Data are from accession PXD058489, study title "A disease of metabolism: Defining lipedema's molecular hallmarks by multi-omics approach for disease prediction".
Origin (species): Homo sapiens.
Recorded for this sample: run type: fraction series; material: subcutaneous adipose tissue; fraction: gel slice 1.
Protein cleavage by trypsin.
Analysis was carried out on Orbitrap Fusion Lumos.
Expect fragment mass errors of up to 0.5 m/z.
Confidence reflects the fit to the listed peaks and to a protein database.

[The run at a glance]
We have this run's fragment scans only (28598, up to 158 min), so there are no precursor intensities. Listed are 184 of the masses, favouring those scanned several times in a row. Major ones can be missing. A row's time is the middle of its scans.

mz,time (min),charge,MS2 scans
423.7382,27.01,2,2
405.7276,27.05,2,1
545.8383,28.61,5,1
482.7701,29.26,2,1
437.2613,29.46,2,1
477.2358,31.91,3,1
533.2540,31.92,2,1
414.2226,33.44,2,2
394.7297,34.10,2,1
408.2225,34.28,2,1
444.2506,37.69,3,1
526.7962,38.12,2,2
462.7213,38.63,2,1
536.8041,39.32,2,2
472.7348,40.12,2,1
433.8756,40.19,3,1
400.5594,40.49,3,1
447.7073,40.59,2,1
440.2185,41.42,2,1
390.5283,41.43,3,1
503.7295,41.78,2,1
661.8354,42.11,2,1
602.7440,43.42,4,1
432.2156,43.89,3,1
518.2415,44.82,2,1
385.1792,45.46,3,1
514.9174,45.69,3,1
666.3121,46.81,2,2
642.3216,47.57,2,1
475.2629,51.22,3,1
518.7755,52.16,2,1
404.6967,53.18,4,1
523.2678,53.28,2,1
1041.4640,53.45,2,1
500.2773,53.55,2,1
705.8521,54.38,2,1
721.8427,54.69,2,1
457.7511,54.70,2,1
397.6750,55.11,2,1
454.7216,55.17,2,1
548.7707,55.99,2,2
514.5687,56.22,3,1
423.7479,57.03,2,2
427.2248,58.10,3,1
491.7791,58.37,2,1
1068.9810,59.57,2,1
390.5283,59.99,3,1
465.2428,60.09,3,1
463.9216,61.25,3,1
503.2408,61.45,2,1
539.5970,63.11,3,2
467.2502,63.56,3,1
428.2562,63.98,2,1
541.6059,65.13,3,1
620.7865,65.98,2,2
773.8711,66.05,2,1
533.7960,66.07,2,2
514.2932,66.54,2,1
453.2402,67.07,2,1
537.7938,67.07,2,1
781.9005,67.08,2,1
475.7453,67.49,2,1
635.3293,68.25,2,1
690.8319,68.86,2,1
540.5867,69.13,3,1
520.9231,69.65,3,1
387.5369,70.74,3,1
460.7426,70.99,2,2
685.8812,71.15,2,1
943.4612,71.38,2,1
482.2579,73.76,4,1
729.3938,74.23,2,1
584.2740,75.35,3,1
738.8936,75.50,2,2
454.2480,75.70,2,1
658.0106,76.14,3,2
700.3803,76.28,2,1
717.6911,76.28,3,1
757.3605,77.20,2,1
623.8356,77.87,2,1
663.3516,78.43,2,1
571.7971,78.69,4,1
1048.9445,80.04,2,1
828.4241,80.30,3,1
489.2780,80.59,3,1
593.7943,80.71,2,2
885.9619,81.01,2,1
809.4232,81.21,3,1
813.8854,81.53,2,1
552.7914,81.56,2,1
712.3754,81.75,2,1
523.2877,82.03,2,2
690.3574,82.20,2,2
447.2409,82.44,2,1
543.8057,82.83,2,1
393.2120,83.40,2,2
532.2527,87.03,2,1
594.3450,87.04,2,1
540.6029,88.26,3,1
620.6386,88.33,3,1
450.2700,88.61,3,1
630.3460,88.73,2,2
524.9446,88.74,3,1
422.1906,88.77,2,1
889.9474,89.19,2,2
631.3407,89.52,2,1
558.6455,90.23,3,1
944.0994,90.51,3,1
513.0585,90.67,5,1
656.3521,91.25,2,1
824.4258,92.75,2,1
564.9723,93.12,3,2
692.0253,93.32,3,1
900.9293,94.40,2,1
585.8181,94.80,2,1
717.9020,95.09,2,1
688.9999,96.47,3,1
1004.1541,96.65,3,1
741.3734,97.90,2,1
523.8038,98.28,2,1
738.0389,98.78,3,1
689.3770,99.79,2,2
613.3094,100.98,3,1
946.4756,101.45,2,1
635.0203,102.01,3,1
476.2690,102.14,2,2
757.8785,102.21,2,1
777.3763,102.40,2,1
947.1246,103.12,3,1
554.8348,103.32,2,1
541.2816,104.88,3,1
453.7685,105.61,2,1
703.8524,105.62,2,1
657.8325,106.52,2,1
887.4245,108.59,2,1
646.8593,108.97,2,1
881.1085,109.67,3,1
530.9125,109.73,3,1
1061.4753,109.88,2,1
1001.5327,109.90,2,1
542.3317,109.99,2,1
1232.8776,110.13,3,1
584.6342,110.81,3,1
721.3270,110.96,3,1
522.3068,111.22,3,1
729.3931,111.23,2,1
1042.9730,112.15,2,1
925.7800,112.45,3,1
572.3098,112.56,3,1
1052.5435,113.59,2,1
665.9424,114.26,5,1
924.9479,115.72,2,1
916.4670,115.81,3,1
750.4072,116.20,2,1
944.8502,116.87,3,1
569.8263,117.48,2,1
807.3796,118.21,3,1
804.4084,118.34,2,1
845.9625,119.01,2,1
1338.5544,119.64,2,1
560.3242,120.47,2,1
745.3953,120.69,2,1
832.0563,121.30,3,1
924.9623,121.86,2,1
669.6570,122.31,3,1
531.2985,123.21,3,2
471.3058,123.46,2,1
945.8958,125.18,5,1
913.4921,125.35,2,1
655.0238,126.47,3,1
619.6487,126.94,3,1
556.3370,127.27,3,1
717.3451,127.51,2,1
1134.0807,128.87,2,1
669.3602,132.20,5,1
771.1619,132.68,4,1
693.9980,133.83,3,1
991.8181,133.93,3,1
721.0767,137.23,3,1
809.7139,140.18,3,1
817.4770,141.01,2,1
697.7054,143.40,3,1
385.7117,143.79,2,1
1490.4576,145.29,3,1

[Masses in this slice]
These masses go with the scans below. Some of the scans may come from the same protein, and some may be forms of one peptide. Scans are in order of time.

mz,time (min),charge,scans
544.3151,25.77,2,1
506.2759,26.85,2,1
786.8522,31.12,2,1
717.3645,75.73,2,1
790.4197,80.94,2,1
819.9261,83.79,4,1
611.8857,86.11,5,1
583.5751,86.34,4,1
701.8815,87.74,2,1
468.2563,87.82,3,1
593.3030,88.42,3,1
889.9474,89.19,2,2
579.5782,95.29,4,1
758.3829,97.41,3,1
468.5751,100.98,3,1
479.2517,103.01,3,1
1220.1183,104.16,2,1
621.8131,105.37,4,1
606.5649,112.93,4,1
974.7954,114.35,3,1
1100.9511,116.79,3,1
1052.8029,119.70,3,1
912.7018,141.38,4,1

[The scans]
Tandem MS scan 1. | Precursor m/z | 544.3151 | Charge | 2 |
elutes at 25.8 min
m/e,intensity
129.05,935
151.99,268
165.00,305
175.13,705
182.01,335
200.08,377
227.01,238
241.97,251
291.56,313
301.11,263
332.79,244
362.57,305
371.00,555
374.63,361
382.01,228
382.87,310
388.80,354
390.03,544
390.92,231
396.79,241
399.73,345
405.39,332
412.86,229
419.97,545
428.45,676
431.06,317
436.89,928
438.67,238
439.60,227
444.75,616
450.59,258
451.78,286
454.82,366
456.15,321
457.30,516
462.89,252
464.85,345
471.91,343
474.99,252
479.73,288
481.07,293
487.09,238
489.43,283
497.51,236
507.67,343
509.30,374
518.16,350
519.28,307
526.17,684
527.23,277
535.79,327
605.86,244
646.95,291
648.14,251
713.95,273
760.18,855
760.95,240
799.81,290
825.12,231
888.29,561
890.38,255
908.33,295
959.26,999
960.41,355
Shortlist:
#1 KAQLEQSKR [99%]
Protein: Spectrin beta chain, erythrocytic (SPTB, P11277)
Peaks accounted for: 175.13 -> y1, 390.03 -> y3, 518.16 -> y4, 646.95 -> y5, 760.18 -> y6, 888.29 -> y7, 444.75 -> y7++, 959.26 -> y8, 200.08 -> b2, 182.01 -> b2-H2O, 960.41 -> y8 13C

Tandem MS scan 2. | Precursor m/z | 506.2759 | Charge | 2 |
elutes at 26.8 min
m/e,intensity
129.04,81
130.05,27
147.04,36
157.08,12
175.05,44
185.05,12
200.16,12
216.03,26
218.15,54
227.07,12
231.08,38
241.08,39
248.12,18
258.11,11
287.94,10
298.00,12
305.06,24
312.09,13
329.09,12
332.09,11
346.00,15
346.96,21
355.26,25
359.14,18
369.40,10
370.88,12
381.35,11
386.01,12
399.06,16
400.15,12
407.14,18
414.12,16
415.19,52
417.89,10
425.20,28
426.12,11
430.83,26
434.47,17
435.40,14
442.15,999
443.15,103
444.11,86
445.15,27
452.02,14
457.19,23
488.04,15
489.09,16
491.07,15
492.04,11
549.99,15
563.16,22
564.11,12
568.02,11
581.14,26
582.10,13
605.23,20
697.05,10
Shortlist:
#1 EKPSAGPPTK [45%]
Protein: Stabilizer of axonemal microtubules 4 (SAXO4, Q7Z5V6), if the peptide is right
Peaks accounted for: 147.04 -> y1, 355.26 -> b3, 129.04 -> y1-H2O, 231.08 -> y2-NH3, 241.08 -> b2-NH3, 442.15 -> b4 or y4

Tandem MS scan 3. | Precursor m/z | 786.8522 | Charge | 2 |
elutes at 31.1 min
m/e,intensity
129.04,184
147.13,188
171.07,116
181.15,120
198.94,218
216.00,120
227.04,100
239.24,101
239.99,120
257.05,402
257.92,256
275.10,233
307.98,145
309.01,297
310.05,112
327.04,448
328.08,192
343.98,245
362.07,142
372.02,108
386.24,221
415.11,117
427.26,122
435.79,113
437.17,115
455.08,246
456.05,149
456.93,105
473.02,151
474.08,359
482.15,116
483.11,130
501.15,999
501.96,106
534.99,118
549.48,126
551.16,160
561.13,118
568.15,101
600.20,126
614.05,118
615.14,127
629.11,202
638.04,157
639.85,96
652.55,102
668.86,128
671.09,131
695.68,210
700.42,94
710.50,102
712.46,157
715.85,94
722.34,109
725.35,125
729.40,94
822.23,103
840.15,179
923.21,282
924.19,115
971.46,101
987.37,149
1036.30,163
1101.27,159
Shortlist:
#1 ESQQLM(ox)DSHPEQK [99%]
Protein: Spectrin beta chain, erythrocytic (SPTB, P11277)
Peaks accounted for: 147.13 -> y1, 275.10 -> y2, 501.15 -> y4, 638.04 -> y5, 725.35 -> y6, 840.15 -> y7, 987.37 -> y8, 722.34 -> y12++, 473.02 -> b4, 129.04 -> y1-H2O, 257.05 -> y2-H2O, 483.11 -> y4-H2O, 822.23 -> y7-H2O, 198.94 -> b2-H2O, 327.04 -> b3-H2O, 455.08 -> b4-H2O, 568.15 -> b5-H2O, 501.96 -> y4 13C

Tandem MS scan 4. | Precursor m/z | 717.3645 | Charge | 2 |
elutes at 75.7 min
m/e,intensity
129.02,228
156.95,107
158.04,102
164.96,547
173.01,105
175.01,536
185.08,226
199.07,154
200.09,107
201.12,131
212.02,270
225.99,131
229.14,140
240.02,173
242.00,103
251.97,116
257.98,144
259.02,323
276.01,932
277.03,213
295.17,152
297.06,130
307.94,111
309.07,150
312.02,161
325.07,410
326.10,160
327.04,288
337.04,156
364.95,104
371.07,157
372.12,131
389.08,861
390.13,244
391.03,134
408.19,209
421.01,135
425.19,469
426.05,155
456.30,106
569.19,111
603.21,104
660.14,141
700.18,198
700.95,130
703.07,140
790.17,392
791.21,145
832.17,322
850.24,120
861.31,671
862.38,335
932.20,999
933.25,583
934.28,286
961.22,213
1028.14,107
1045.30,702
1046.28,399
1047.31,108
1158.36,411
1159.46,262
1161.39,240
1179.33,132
Shortlist:
#1 M(ox)QLLAASYDLHR [99%]
Protein: Spectrin beta chain, erythrocytic (SPTB, P11277)
Peaks accounted for: 175.01 -> y1, 312.02 -> y2, 425.19 -> y3, 790.17 -> y6, 861.31 -> y7, 932.20 -> y8, 1045.30 -> y9, 1158.36 -> y10, 276.01 -> b2, 389.08 -> b3, 156.95 -> y1-H2O, 257.98 -> b2-H2O, 259.02 -> b2-NH3, 371.07 -> b3-H2O, 390.13 -> b3 13C, 426.05 -> y3 13C, 791.21 -> y6 13C, 862.38 -> y7 13C, 933.25 -> y8 13C, 1046.28 -> y9 13C, 1159.46 -> y10 13C

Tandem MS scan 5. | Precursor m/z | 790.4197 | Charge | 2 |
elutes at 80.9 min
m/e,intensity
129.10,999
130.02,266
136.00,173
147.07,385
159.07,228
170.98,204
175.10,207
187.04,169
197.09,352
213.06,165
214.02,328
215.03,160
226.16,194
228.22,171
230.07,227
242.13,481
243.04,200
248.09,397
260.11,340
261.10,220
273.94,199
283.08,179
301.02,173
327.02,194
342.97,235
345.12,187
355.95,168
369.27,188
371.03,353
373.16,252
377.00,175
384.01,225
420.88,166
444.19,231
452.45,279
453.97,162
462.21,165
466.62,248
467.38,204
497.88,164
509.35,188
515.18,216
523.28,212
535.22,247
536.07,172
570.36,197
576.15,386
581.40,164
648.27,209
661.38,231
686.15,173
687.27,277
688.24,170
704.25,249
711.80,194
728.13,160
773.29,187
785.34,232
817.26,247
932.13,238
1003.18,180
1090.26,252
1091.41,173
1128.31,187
Shortlist:
#1 KLENM(ox)YHLFQLK [99%]
Protein: Spectrin beta chain, erythrocytic (SPTB, P11277)
Peaks accounted for: 147.07 -> y1, 260.11 -> y2, 535.22 -> y4, 648.27 -> y5, 785.34 -> y6, 242.13 -> b2, 371.03 -> b3, 129.10 -> y1-H2O, 214.02 -> a2, 136.00 -> Imm-Y

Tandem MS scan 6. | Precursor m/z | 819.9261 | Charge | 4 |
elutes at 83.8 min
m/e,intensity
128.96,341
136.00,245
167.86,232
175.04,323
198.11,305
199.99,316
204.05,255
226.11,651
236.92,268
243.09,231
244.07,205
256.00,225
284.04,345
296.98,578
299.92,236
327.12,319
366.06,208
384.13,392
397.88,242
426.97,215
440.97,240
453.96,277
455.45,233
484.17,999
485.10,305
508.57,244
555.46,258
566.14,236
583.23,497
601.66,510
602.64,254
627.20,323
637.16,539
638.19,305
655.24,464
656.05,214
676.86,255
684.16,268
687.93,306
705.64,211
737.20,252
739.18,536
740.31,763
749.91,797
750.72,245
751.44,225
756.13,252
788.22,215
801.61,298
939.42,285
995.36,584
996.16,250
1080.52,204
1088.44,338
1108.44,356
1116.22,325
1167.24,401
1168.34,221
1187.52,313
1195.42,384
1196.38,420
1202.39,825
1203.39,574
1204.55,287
Shortlist:
#1 RVASGPSPGEGISPQSAQAPQAPGDNHVVPVLR with an M+1 precursor [20%]
#2 RVASGPSPGEGISPQSAQ(deam)APQAPGDNHVVPVLR [5%]
#3 RVASGPSPGEGISPQ(deam)SAQAPQAPGDNHVVPVLR [5%]
Protein: Major vault protein (MVP, Q14764), if the peptide is right
Peaks accounted for (best match): 175.04 -> y1, 484.17 -> y4, 583.23 -> y5, 749.91 -> y14++, 256.00 -> b2, 327.12 -> b3, 655.24 -> b7, 995.36 -> b11, 1108.44 -> b12, 1195.42 -> b13, 128.96 -> a1, 485.10 -> y4 13C, 656.05 -> b7 13C

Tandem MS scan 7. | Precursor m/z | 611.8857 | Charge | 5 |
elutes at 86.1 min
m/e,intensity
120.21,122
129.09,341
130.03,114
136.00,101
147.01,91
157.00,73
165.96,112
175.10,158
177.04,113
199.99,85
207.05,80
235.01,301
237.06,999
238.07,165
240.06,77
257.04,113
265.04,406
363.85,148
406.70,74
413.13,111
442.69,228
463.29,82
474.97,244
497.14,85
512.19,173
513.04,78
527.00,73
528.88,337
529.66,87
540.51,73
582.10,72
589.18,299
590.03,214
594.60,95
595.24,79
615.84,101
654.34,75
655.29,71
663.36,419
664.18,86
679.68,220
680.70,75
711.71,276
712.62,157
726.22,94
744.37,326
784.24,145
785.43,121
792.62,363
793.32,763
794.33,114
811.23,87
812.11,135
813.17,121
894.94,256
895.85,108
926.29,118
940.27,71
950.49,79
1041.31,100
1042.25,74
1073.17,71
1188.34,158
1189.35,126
Shortlist:
#1 GVM(ox)EHLEQQAQGFPEEFRDSPDVTHR [99%]
Protein: Spectrin beta chain, erythrocytic (SPTB, P11277)
Peaks accounted for: 175.10 -> y1, 413.13 -> y3, 207.05 -> y3++, 512.19 -> y4, 811.23 -> y7, 926.29 -> y8, 679.68 -> y11++, 744.37 -> y12++, 793.32 -> y13++, 528.88 -> y13+++, 894.94 -> y15++, 812.11 -> b7, 940.27 -> b8, 129.09 -> a2, 120.21 -> Imm-F, 513.04 -> y4 13C

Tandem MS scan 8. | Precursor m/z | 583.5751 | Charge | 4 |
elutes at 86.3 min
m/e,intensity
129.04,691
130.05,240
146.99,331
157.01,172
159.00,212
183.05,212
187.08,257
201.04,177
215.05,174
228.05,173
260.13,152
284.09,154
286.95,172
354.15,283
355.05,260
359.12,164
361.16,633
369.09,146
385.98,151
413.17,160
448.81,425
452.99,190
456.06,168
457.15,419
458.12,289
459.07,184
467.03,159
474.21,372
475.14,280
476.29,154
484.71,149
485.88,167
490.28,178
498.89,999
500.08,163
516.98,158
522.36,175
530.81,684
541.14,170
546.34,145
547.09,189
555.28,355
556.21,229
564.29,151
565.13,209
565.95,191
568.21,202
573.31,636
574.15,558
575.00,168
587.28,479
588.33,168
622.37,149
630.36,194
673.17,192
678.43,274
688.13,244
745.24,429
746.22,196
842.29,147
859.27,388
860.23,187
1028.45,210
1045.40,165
Shortlist:
#1 KVAGM(ox)AKPNM(ox)IISVNGDVITIK [99%]
Protein: Fatty acid-binding protein, adipocyte (FABP4, P15090)
Peaks accounted for: 146.99 -> y1, 260.13 -> y2, 361.16 -> y3, 474.21 -> y4, 573.31 -> y5, 745.24 -> y7, 859.27 -> y8, 1045.40 -> y10, 228.05 -> b2, 530.81 -> b10++, 587.28 -> b11++, 129.04 -> y1-H2O, 555.28 -> y5-H2O, 1028.45 -> y10-NH3, 457.15 -> b9++ or y4-NH3, 678.43 -> b13-H2O++ or y19+++, 746.22 -> y7 13C, 860.23 -> y8 13C

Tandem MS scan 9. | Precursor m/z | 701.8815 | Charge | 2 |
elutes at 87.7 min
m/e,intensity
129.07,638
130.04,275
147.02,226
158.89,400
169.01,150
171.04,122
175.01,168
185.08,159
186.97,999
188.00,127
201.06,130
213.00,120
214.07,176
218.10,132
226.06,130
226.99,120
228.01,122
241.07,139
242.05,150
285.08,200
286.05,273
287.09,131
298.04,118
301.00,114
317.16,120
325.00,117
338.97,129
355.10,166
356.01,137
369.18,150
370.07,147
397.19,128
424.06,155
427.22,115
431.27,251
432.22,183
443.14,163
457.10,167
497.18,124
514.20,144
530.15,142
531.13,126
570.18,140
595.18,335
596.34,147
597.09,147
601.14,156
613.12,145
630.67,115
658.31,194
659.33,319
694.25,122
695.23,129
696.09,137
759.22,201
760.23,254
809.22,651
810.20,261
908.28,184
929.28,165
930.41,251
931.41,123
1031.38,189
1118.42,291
Shortlist:
#1 DAVSTGLTGAVNVAK [95%]
Protein: Perilipin-4 (PLIN4, Q96Q06)
Peaks accounted for: 147.02 -> y1, 218.10 -> y2, 317.16 -> y3, 431.27 -> y4, 530.15 -> y5, 601.14 -> y6, 658.31 -> y7, 759.22 -> y8, 186.97 -> b2, 286.05 -> b3, 531.13 -> b6, 129.07 -> y1-H2O, 201.06 -> y2-NH3, 169.01 -> b2-H2O, 355.10 -> b4-H2O, 158.89 -> a2

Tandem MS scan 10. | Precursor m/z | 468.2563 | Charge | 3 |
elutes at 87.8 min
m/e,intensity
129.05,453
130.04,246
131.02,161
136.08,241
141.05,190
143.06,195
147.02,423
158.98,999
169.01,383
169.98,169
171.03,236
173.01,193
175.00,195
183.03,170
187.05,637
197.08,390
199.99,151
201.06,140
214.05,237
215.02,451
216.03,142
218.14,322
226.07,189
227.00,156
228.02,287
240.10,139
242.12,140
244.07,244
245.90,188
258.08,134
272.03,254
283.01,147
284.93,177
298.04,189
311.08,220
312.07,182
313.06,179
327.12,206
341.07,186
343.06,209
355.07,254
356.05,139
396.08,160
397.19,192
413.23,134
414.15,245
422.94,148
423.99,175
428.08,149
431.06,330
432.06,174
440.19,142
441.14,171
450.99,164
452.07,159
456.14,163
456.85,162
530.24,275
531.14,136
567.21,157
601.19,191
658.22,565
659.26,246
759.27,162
The same neutral mass as scan 9, at another charge and at about the same time. Recurring here: scan 9's b2, y1, y2, y4, y5, y6, y7 and y8.
Shortlist:
#1 DAVSTGLTGAVNVAK [95%]
Protein: Perilipin-4 (PLIN4, Q96Q06)
Peaks accounted for: 147.02 -> y1, 218.14 -> y2, 431.06 -> y4, 530.24 -> y5, 601.19 -> y6, 658.22 -> y7, 759.27 -> y8, 187.05 -> b2, 129.05 -> y1-H2O, 169.01 -> b2-H2O, 355.07 -> b4-H2O, 158.98 -> a2, 258.08 -> a3, 456.14 -> b5-H2O or y10-H2O++, 659.26 -> y7 13C

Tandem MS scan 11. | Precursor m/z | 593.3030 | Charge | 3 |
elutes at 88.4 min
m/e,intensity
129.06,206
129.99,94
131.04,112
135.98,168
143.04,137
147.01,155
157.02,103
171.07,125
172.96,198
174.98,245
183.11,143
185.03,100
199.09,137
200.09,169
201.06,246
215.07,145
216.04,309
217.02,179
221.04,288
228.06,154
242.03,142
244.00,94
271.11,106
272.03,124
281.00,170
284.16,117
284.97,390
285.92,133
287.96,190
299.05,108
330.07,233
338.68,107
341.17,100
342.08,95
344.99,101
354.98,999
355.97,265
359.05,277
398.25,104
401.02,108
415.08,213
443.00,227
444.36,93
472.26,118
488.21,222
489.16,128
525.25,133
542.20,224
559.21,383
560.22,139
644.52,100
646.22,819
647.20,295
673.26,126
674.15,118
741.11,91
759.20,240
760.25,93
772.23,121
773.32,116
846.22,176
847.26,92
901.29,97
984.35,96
Shortlist:
#1 SQNIVTDSSSLSAEAIR [99%]
Protein: Spectrin beta chain, non-erythrocytic 1 (SPTBN1, Q01082)
Peaks accounted for: 174.98 -> y1, 287.96 -> y2, 359.05 -> y3, 488.21 -> y4, 559.21 -> y5, 646.22 -> y6, 759.20 -> y7, 216.04 -> b2, 330.07 -> b3, 443.00 -> b4, 542.20 -> b5, 157.02 -> y1-H2O, 846.22 -> y8 or y16++, 560.22 -> y5 13C, 647.20 -> y6 13C, 760.25 -> y7 13C

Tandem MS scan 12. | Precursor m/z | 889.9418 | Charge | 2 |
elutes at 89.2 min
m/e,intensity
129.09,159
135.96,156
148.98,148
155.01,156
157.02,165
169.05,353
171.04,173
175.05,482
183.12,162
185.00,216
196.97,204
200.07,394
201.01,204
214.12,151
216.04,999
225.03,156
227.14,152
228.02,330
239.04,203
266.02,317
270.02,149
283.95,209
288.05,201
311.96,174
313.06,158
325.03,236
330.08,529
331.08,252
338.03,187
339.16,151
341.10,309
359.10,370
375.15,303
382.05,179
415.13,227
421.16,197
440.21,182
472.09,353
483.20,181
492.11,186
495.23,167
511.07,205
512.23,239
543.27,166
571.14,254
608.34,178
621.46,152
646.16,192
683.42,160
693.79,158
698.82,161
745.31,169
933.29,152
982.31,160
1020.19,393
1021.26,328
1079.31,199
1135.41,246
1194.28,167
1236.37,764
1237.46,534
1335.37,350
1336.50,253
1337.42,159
Against scan 11, the neutral mass is about 0.98 Da heavier. The peaks in common include that scan's b2, y1, y2, y3 and y6.
Shortlist:
#1 SQN(deam)IVTDSSSLSAEAIR [65%]
Protein: Spectrin beta chain, non-erythrocytic 1 (SPTBN1, Q01082), if the peptide is right
Peaks accounted for: 175.05 -> y1, 288.05 -> y2, 359.10 -> y3, 646.16 -> y6, 1135.41 -> y11, 1236.37 -> y12, 1335.37 -> y13, 216.04 -> b2, 543.27 -> b5, 157.02 -> y1-H2O, 270.02 -> y2-H2O, 341.10 -> y3-H2O, 933.29 -> b9 or y9, 1020.19 -> b10 or y10, 1237.46 -> y12 13C, 1336.50 -> y13 13C

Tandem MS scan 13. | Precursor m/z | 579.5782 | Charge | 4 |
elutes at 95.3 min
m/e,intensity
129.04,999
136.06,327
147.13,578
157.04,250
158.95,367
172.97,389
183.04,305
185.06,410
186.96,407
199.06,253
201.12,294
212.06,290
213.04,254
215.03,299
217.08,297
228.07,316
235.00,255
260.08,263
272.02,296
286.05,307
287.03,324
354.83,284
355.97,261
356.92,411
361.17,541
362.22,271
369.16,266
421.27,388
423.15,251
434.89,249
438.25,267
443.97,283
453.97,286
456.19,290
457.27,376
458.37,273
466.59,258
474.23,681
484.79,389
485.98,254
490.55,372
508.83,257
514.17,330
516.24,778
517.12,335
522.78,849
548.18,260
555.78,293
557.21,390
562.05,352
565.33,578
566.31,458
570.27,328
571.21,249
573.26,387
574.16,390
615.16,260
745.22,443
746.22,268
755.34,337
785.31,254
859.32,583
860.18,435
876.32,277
Against scan 8, this peptide measures about 15.99 Da lighter. Recurring here: scan 8's b2, y1, y2, y3, y4, y5, y7 and y8. Shifted by that mass, divided by the ion's charge: that scan's b10++ to 522.78.
Shortlist:
#1 KVAGM(ox)AKPNMIISVNGDVITIK [95%]
Protein: Fatty acid-binding protein, adipocyte (FABP4, P15090)
Peaks accounted for: 147.13 -> y1, 260.08 -> y2, 361.17 -> y3, 474.23 -> y4, 573.26 -> y5, 745.22 -> y7, 859.32 -> y8, 228.07 -> b2, 574.16 -> b6, 457.27 -> b9++, 522.78 -> b10++, 456.19 -> y4-H2O, 746.22 -> y7 13C

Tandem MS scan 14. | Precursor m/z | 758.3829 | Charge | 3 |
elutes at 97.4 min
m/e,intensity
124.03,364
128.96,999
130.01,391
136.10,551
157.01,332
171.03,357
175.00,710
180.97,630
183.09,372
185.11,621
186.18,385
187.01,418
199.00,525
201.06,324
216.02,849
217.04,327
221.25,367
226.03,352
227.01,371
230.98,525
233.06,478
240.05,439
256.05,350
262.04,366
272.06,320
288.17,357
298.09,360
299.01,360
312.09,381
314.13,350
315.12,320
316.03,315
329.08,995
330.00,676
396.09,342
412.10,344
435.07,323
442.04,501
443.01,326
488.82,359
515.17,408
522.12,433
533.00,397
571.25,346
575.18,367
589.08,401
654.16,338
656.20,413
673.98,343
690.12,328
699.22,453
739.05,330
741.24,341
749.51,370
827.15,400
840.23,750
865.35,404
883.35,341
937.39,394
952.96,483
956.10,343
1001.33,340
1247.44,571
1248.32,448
Shortlist:
#1 SQTFNVVHLYQEQQELPGR [99%]
Protein: Butyrophilin-like protein 9 (BTNL9, Q6UXG8)
Peaks accounted for: 175.00 -> y1, 329.08 -> y3, 442.04 -> y4, 571.25 -> y5, 699.22 -> y6, 827.15 -> y7, 1247.44 -> y10, 749.51 -> y12++, 216.02 -> b2, 157.01 -> y1-H2O, 1248.32 -> y10 13C

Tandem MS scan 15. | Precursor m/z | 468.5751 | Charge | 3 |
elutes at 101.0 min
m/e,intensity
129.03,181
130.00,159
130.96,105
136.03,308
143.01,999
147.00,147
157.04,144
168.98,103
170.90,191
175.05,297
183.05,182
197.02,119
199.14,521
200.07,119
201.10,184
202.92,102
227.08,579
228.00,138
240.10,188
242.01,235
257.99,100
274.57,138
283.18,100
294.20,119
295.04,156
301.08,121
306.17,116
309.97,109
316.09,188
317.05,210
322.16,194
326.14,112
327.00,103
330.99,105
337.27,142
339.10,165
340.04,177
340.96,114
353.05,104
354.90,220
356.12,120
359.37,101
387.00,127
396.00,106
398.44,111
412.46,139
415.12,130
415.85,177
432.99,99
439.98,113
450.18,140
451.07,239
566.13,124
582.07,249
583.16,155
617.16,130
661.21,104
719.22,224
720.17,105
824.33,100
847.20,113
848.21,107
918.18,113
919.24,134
Shortlist: not identified

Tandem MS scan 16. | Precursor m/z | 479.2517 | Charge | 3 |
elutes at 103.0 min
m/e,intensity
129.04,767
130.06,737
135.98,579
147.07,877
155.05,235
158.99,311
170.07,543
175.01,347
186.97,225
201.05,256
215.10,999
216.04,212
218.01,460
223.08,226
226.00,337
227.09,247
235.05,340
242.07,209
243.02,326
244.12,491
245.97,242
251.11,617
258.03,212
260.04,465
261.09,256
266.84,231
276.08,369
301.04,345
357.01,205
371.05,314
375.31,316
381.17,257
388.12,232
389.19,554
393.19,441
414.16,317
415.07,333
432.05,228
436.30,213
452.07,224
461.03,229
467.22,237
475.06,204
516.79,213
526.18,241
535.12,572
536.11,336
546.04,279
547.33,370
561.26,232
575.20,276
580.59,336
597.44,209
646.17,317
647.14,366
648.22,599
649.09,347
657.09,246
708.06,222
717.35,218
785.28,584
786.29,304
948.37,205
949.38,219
Relative to scan 5, this peptide measures about 144.09 Da lighter. Shared peaks include scan 5's y1, y2, y4, y5 and y6.
Shortlist:
#1 LENMYHLFQLK [99%]
Protein: Spectrin beta chain, erythrocytic (SPTB, P11277)
Peaks accounted for: 147.07 -> y1, 260.04 -> y2, 388.12 -> y3, 535.12 -> y4, 648.22 -> y5, 785.28 -> y6, 393.19 -> y6++, 948.37 -> y7, 475.06 -> y7++, 597.44 -> y9++, 243.02 -> b2, 357.01 -> b3, 242.07 -> y2-H2O, 135.98 -> Imm-Y, 786.29 -> y6 13C

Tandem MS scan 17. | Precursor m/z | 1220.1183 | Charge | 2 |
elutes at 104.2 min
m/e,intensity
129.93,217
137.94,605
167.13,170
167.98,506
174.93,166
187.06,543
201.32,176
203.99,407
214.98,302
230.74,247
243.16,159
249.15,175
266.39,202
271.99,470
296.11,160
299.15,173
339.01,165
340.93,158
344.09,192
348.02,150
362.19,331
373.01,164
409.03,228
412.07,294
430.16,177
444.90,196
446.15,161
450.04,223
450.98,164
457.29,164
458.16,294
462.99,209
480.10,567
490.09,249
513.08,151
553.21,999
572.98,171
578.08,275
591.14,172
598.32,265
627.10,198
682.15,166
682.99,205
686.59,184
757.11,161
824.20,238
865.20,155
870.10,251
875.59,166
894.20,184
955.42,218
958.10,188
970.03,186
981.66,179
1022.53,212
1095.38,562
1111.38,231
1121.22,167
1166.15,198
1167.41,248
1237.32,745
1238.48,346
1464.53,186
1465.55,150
Shortlist:
#1 TLM(ox)TQIDGVNLAANSLVESGHPR [99%]
Protein: Spectrin beta chain, erythrocytic (SPTB, P11277)
Peaks accounted for: 174.93 -> y1, 271.99 -> y2, 409.03 -> y3, 553.21 -> y5, 682.15 -> y6, 894.20 -> y8, 1095.38 -> y10, 1237.32 -> y12, 1464.53 -> y14, 214.98 -> b2, 362.19 -> b3, 462.99 -> b4, 591.14 -> b5, 344.09 -> b3-H2O, 187.06 -> a2, 1238.48 -> y12 13C, 1465.55 -> y14 13C

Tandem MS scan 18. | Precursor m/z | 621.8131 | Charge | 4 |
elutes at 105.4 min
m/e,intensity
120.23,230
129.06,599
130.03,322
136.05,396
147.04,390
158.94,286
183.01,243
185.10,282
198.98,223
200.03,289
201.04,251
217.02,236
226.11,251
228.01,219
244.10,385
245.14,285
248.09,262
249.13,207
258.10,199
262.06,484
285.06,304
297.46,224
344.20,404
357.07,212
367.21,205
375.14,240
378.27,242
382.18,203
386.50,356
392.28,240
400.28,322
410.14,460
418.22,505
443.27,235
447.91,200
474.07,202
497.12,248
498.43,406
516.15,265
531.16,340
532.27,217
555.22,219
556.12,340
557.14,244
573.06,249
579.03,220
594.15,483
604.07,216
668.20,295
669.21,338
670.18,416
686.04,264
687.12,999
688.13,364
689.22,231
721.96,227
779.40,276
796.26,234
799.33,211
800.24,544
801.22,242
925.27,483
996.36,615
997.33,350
Shortlist:
#1 SNAHYNLQNAFN(deam)LAEQHLGLTK [80%]
#2 SNAHYNLQN(deam)AFNLAEQHLGLTK [5%]
The doubt is over which residue is modified.
Protein: Spectrin beta chain, non-erythrocytic 1 (SPTBN1, Q01082)
Peaks accounted for (best match): 147.04 -> y1, 248.09 -> y2, 418.22 -> y4, 531.16 -> y5, 668.20 -> y6, 796.26 -> y7, 925.27 -> y8, 996.36 -> y9, 721.96 -> y13++, 410.14 -> b4, 573.06 -> b5, 687.12 -> b6, 344.20 -> b6++, 800.24 -> b7, 555.22 -> y10++ or b5-H2O, 779.40 -> y14++ or y7-NH3, 136.05 -> Imm-Y, 801.22 -> b7 13C, 997.33 -> y9 13C

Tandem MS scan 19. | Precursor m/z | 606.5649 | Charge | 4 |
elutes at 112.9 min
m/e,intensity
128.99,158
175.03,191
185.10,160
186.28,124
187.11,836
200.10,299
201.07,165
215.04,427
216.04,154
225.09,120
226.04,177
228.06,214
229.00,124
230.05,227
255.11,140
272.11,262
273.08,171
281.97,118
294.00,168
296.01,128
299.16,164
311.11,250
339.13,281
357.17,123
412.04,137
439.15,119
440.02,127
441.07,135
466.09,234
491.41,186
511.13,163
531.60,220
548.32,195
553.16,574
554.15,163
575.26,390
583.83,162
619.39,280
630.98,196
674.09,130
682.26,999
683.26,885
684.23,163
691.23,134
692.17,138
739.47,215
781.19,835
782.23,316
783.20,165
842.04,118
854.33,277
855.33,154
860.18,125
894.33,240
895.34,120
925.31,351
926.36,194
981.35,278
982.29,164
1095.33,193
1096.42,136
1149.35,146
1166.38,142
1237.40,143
Relative to scan 17, the neutral mass is about 15.99 Da lighter. Recurring here: that scan's b2, y1, y2, y5, y6, y8, y10 and y12. Shifted by that mass: scan 17's b5 to 575.26.
Shortlist:
#1 TLMTQIDGVNLAANSLVESGHPR [99%]
Protein: Spectrin beta chain, erythrocytic (SPTB, P11277)
Peaks accounted for: 175.03 -> y1, 272.11 -> y2, 466.09 -> y4, 553.16 -> y5, 682.26 -> y6, 781.19 -> y7, 894.33 -> y8, 981.35 -> y9, 1095.33 -> y10, 548.32 -> y10++, 1166.38 -> y11, 583.83 -> y11++, 1237.40 -> y12, 619.39 -> y12++, 925.31 -> y18++, 215.04 -> b2, 575.26 -> b5, 187.11 -> a2, 554.15 -> y5 13C, 782.23 -> y7 13C, 895.34 -> y8 13C, 982.29 -> y9 13C, 1096.42 -> y10 13C

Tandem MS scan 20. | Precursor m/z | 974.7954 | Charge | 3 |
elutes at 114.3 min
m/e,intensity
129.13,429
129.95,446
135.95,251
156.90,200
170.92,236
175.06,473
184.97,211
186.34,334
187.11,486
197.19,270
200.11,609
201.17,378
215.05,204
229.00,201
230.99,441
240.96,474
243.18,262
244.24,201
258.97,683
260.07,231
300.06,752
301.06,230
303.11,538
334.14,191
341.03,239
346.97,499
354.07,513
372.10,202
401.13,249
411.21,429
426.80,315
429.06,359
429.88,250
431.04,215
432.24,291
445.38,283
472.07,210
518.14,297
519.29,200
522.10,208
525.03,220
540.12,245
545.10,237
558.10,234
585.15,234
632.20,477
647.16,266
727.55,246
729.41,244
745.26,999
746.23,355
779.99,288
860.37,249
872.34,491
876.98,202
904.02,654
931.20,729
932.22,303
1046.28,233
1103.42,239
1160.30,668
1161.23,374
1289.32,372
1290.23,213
Shortlist:
#1 EELGELFAQVPSM(ox)GEEGGDADLSIEKR [99%]
Protein: Spectrin beta chain, erythrocytic (SPTB, P11277)
Peaks accounted for: 175.06 -> y1, 303.11 -> y2, 432.24 -> y3, 545.10 -> y4, 632.20 -> y5, 745.26 -> y6, 860.37 -> y7, 931.20 -> y8, 1046.28 -> y9, 1103.42 -> y10, 1160.30 -> y11, 1289.32 -> y12, 904.02 -> y17++, 258.97 -> b2, 372.10 -> b3, 429.06 -> b4, 215.05 -> b4++, 558.10 -> b5, 156.90 -> y1-H2O, 729.41 -> y14-H2O++, 240.96 -> b2-H2O, 354.07 -> b3-H2O, 540.12 -> b5-H2O, 230.99 -> a2, 746.23 -> y6 13C, 932.22 -> y8 13C, 1161.23 -> y11 13C, 1290.23 -> y12 13C

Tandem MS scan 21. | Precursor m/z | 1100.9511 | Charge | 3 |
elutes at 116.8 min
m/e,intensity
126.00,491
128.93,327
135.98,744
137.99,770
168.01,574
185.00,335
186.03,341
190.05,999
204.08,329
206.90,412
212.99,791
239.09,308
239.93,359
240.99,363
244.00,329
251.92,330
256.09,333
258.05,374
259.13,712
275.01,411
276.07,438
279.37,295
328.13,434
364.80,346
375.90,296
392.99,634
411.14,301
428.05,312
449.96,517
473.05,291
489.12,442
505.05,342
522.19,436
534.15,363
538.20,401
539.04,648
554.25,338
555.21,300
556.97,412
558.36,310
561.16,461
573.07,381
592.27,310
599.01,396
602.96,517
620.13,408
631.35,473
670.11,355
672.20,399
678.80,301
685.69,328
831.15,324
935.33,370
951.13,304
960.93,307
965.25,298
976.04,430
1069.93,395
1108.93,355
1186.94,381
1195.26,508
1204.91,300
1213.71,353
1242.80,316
Shortlist:
#1 QQHFLAGLLLTELALALEPEAEGAFLLHKK [90%]
Protein: Dedicator of cytokinesis protein 6 (DOCK6, Q96HP0)
Peaks accounted for: 275.01 -> y2, 1242.80 -> y11, 976.04 -> y18++, 505.05 -> b9++

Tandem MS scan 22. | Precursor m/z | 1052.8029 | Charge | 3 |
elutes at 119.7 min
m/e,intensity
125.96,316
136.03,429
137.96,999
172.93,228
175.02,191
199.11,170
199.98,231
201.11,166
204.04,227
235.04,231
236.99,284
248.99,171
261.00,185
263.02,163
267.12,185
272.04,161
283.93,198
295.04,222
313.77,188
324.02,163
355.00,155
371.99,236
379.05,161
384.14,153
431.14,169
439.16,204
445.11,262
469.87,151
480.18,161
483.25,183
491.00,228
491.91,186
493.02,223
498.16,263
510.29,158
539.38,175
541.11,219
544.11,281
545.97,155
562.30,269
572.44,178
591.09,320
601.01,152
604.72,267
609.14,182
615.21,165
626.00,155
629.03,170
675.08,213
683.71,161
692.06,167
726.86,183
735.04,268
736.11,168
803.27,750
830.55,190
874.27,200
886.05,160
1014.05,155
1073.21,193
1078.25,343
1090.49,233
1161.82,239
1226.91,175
Shortlist: unassigned

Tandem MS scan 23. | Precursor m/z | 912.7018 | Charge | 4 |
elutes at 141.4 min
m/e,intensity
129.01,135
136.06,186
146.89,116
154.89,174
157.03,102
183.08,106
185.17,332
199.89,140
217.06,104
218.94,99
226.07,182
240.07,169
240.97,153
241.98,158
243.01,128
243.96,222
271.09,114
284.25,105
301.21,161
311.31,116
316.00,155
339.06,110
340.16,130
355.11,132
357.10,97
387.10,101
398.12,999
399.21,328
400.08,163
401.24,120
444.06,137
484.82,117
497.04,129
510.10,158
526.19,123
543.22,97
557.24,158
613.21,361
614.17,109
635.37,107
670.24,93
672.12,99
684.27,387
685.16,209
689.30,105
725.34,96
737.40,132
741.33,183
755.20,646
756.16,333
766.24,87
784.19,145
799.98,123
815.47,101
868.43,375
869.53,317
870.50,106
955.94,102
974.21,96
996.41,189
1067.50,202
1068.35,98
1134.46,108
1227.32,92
Shortlist:
#1 LAMLQNELEGLGDIFHPMNAEEQAQLAASQPGPK [99%]
Protein: Perilipin-4 (PLIN4, Q96Q06)
Peaks accounted for: 146.89 -> y1, 243.96 -> y2, 301.21 -> y3, 398.12 -> y4, 526.19 -> y5, 613.21 -> y6, 684.27 -> y7, 755.20 -> y8, 868.43 -> y9, 996.41 -> y10, 1067.50 -> y11, 185.17 -> b2, 316.00 -> b3, 557.24 -> b5, 1227.32 -> b22++, 129.01 -> y1-H2O, 226.07 -> y2-H2O, 157.03 -> a2, 399.21 -> y4 13C, 614.17 -> y6 13C, 685.16 -> y7 13C, 756.16 -> y8 13C, 1068.35 -> y11 13C

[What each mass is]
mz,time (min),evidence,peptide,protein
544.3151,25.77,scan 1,KAQLEQSKR,SPTB
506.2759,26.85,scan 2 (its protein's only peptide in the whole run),EKPSAGPPTK (only a guess),"SAXO4, if the peptide is right (rests on one peptide)"
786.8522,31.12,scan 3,ESQQLM(ox)DSHPEQK,SPTB
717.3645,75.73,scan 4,M(ox)QLLAASYDLHR,SPTB
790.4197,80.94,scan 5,KLENM(ox)YHLFQLK,SPTB
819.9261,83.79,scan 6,RVASGPSPGEGISPQSAQAPQAPGDNHVVPVLR with an M+1 precursor (only a guess),"MVP, if the peptide is right"
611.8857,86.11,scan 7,GVM(ox)EHLEQQAQGFPEEFRDSPDVTHR,SPTB
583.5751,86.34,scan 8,KVAGM(ox)AKPNM(ox)IISVNGDVITIK,FABP4
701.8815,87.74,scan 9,DAVSTGLTGAVNVAK,PLIN4
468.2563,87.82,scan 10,DAVSTGLTGAVNVAK,PLIN4
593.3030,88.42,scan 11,SQNIVTDSSSLSAEAIR,SPTBN1
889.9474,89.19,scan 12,SQN(deam)IVTDSSSLSAEAIR (uncertain),"SPTBN1, if the peptide is right"
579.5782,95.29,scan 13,KVAGM(ox)AKPNMIISVNGDVITIK,FABP4
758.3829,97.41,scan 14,SQTFNVVHLYQEQQELPGR,BTNL9
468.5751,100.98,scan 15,unlabelled,-
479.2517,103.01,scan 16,LENMYHLFQLK,SPTB
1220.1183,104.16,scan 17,TLM(ox)TQIDGVNLAANSLVESGHPR,SPTB
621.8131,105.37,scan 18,SNAHYNLQNAFN(deam)LAEQHLGLTK (site uncertain),SPTBN1
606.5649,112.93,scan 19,TLMTQIDGVNLAANSLVESGHPR,SPTB
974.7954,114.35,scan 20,EELGELFAQVPSM(ox)GEEGGDADLSIEKR,SPTB
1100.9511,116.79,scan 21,QQHFLAGLLLTELALALEPEAEGAFLLHKK,DOCK6
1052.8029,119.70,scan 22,unlabelled,-
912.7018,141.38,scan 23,LAMLQNELEGLGDIFHPMNAEEQAQLAASQPGPK,PLIN4

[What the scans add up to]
- Scans 1, 3, 4, 5, 7, 16, 17, 19 and 20: 8 peptides of Spectrin beta chain, erythrocytic (SPTB, P11277). These scans cover residues 630-638, 797-822, 899-921, 1017-1029, 1433-1459, 1685-1696 and 1790-1801 of its 2137 residues.
- Scans 9, 10 and 23: 2 peptides of Perilipin-4 (PLIN4, Q96Q06). These scans cover residues 500-514 and 1149-1182 of its 1371 residues.
- Scans 11 and 18: 2 peptides of Spectrin beta chain, non-erythrocytic 1 (SPTBN1, Q01082). These scans cover residues 228-249 and 1548-1564 of its 2364 residues. Scan 12 may belong here too.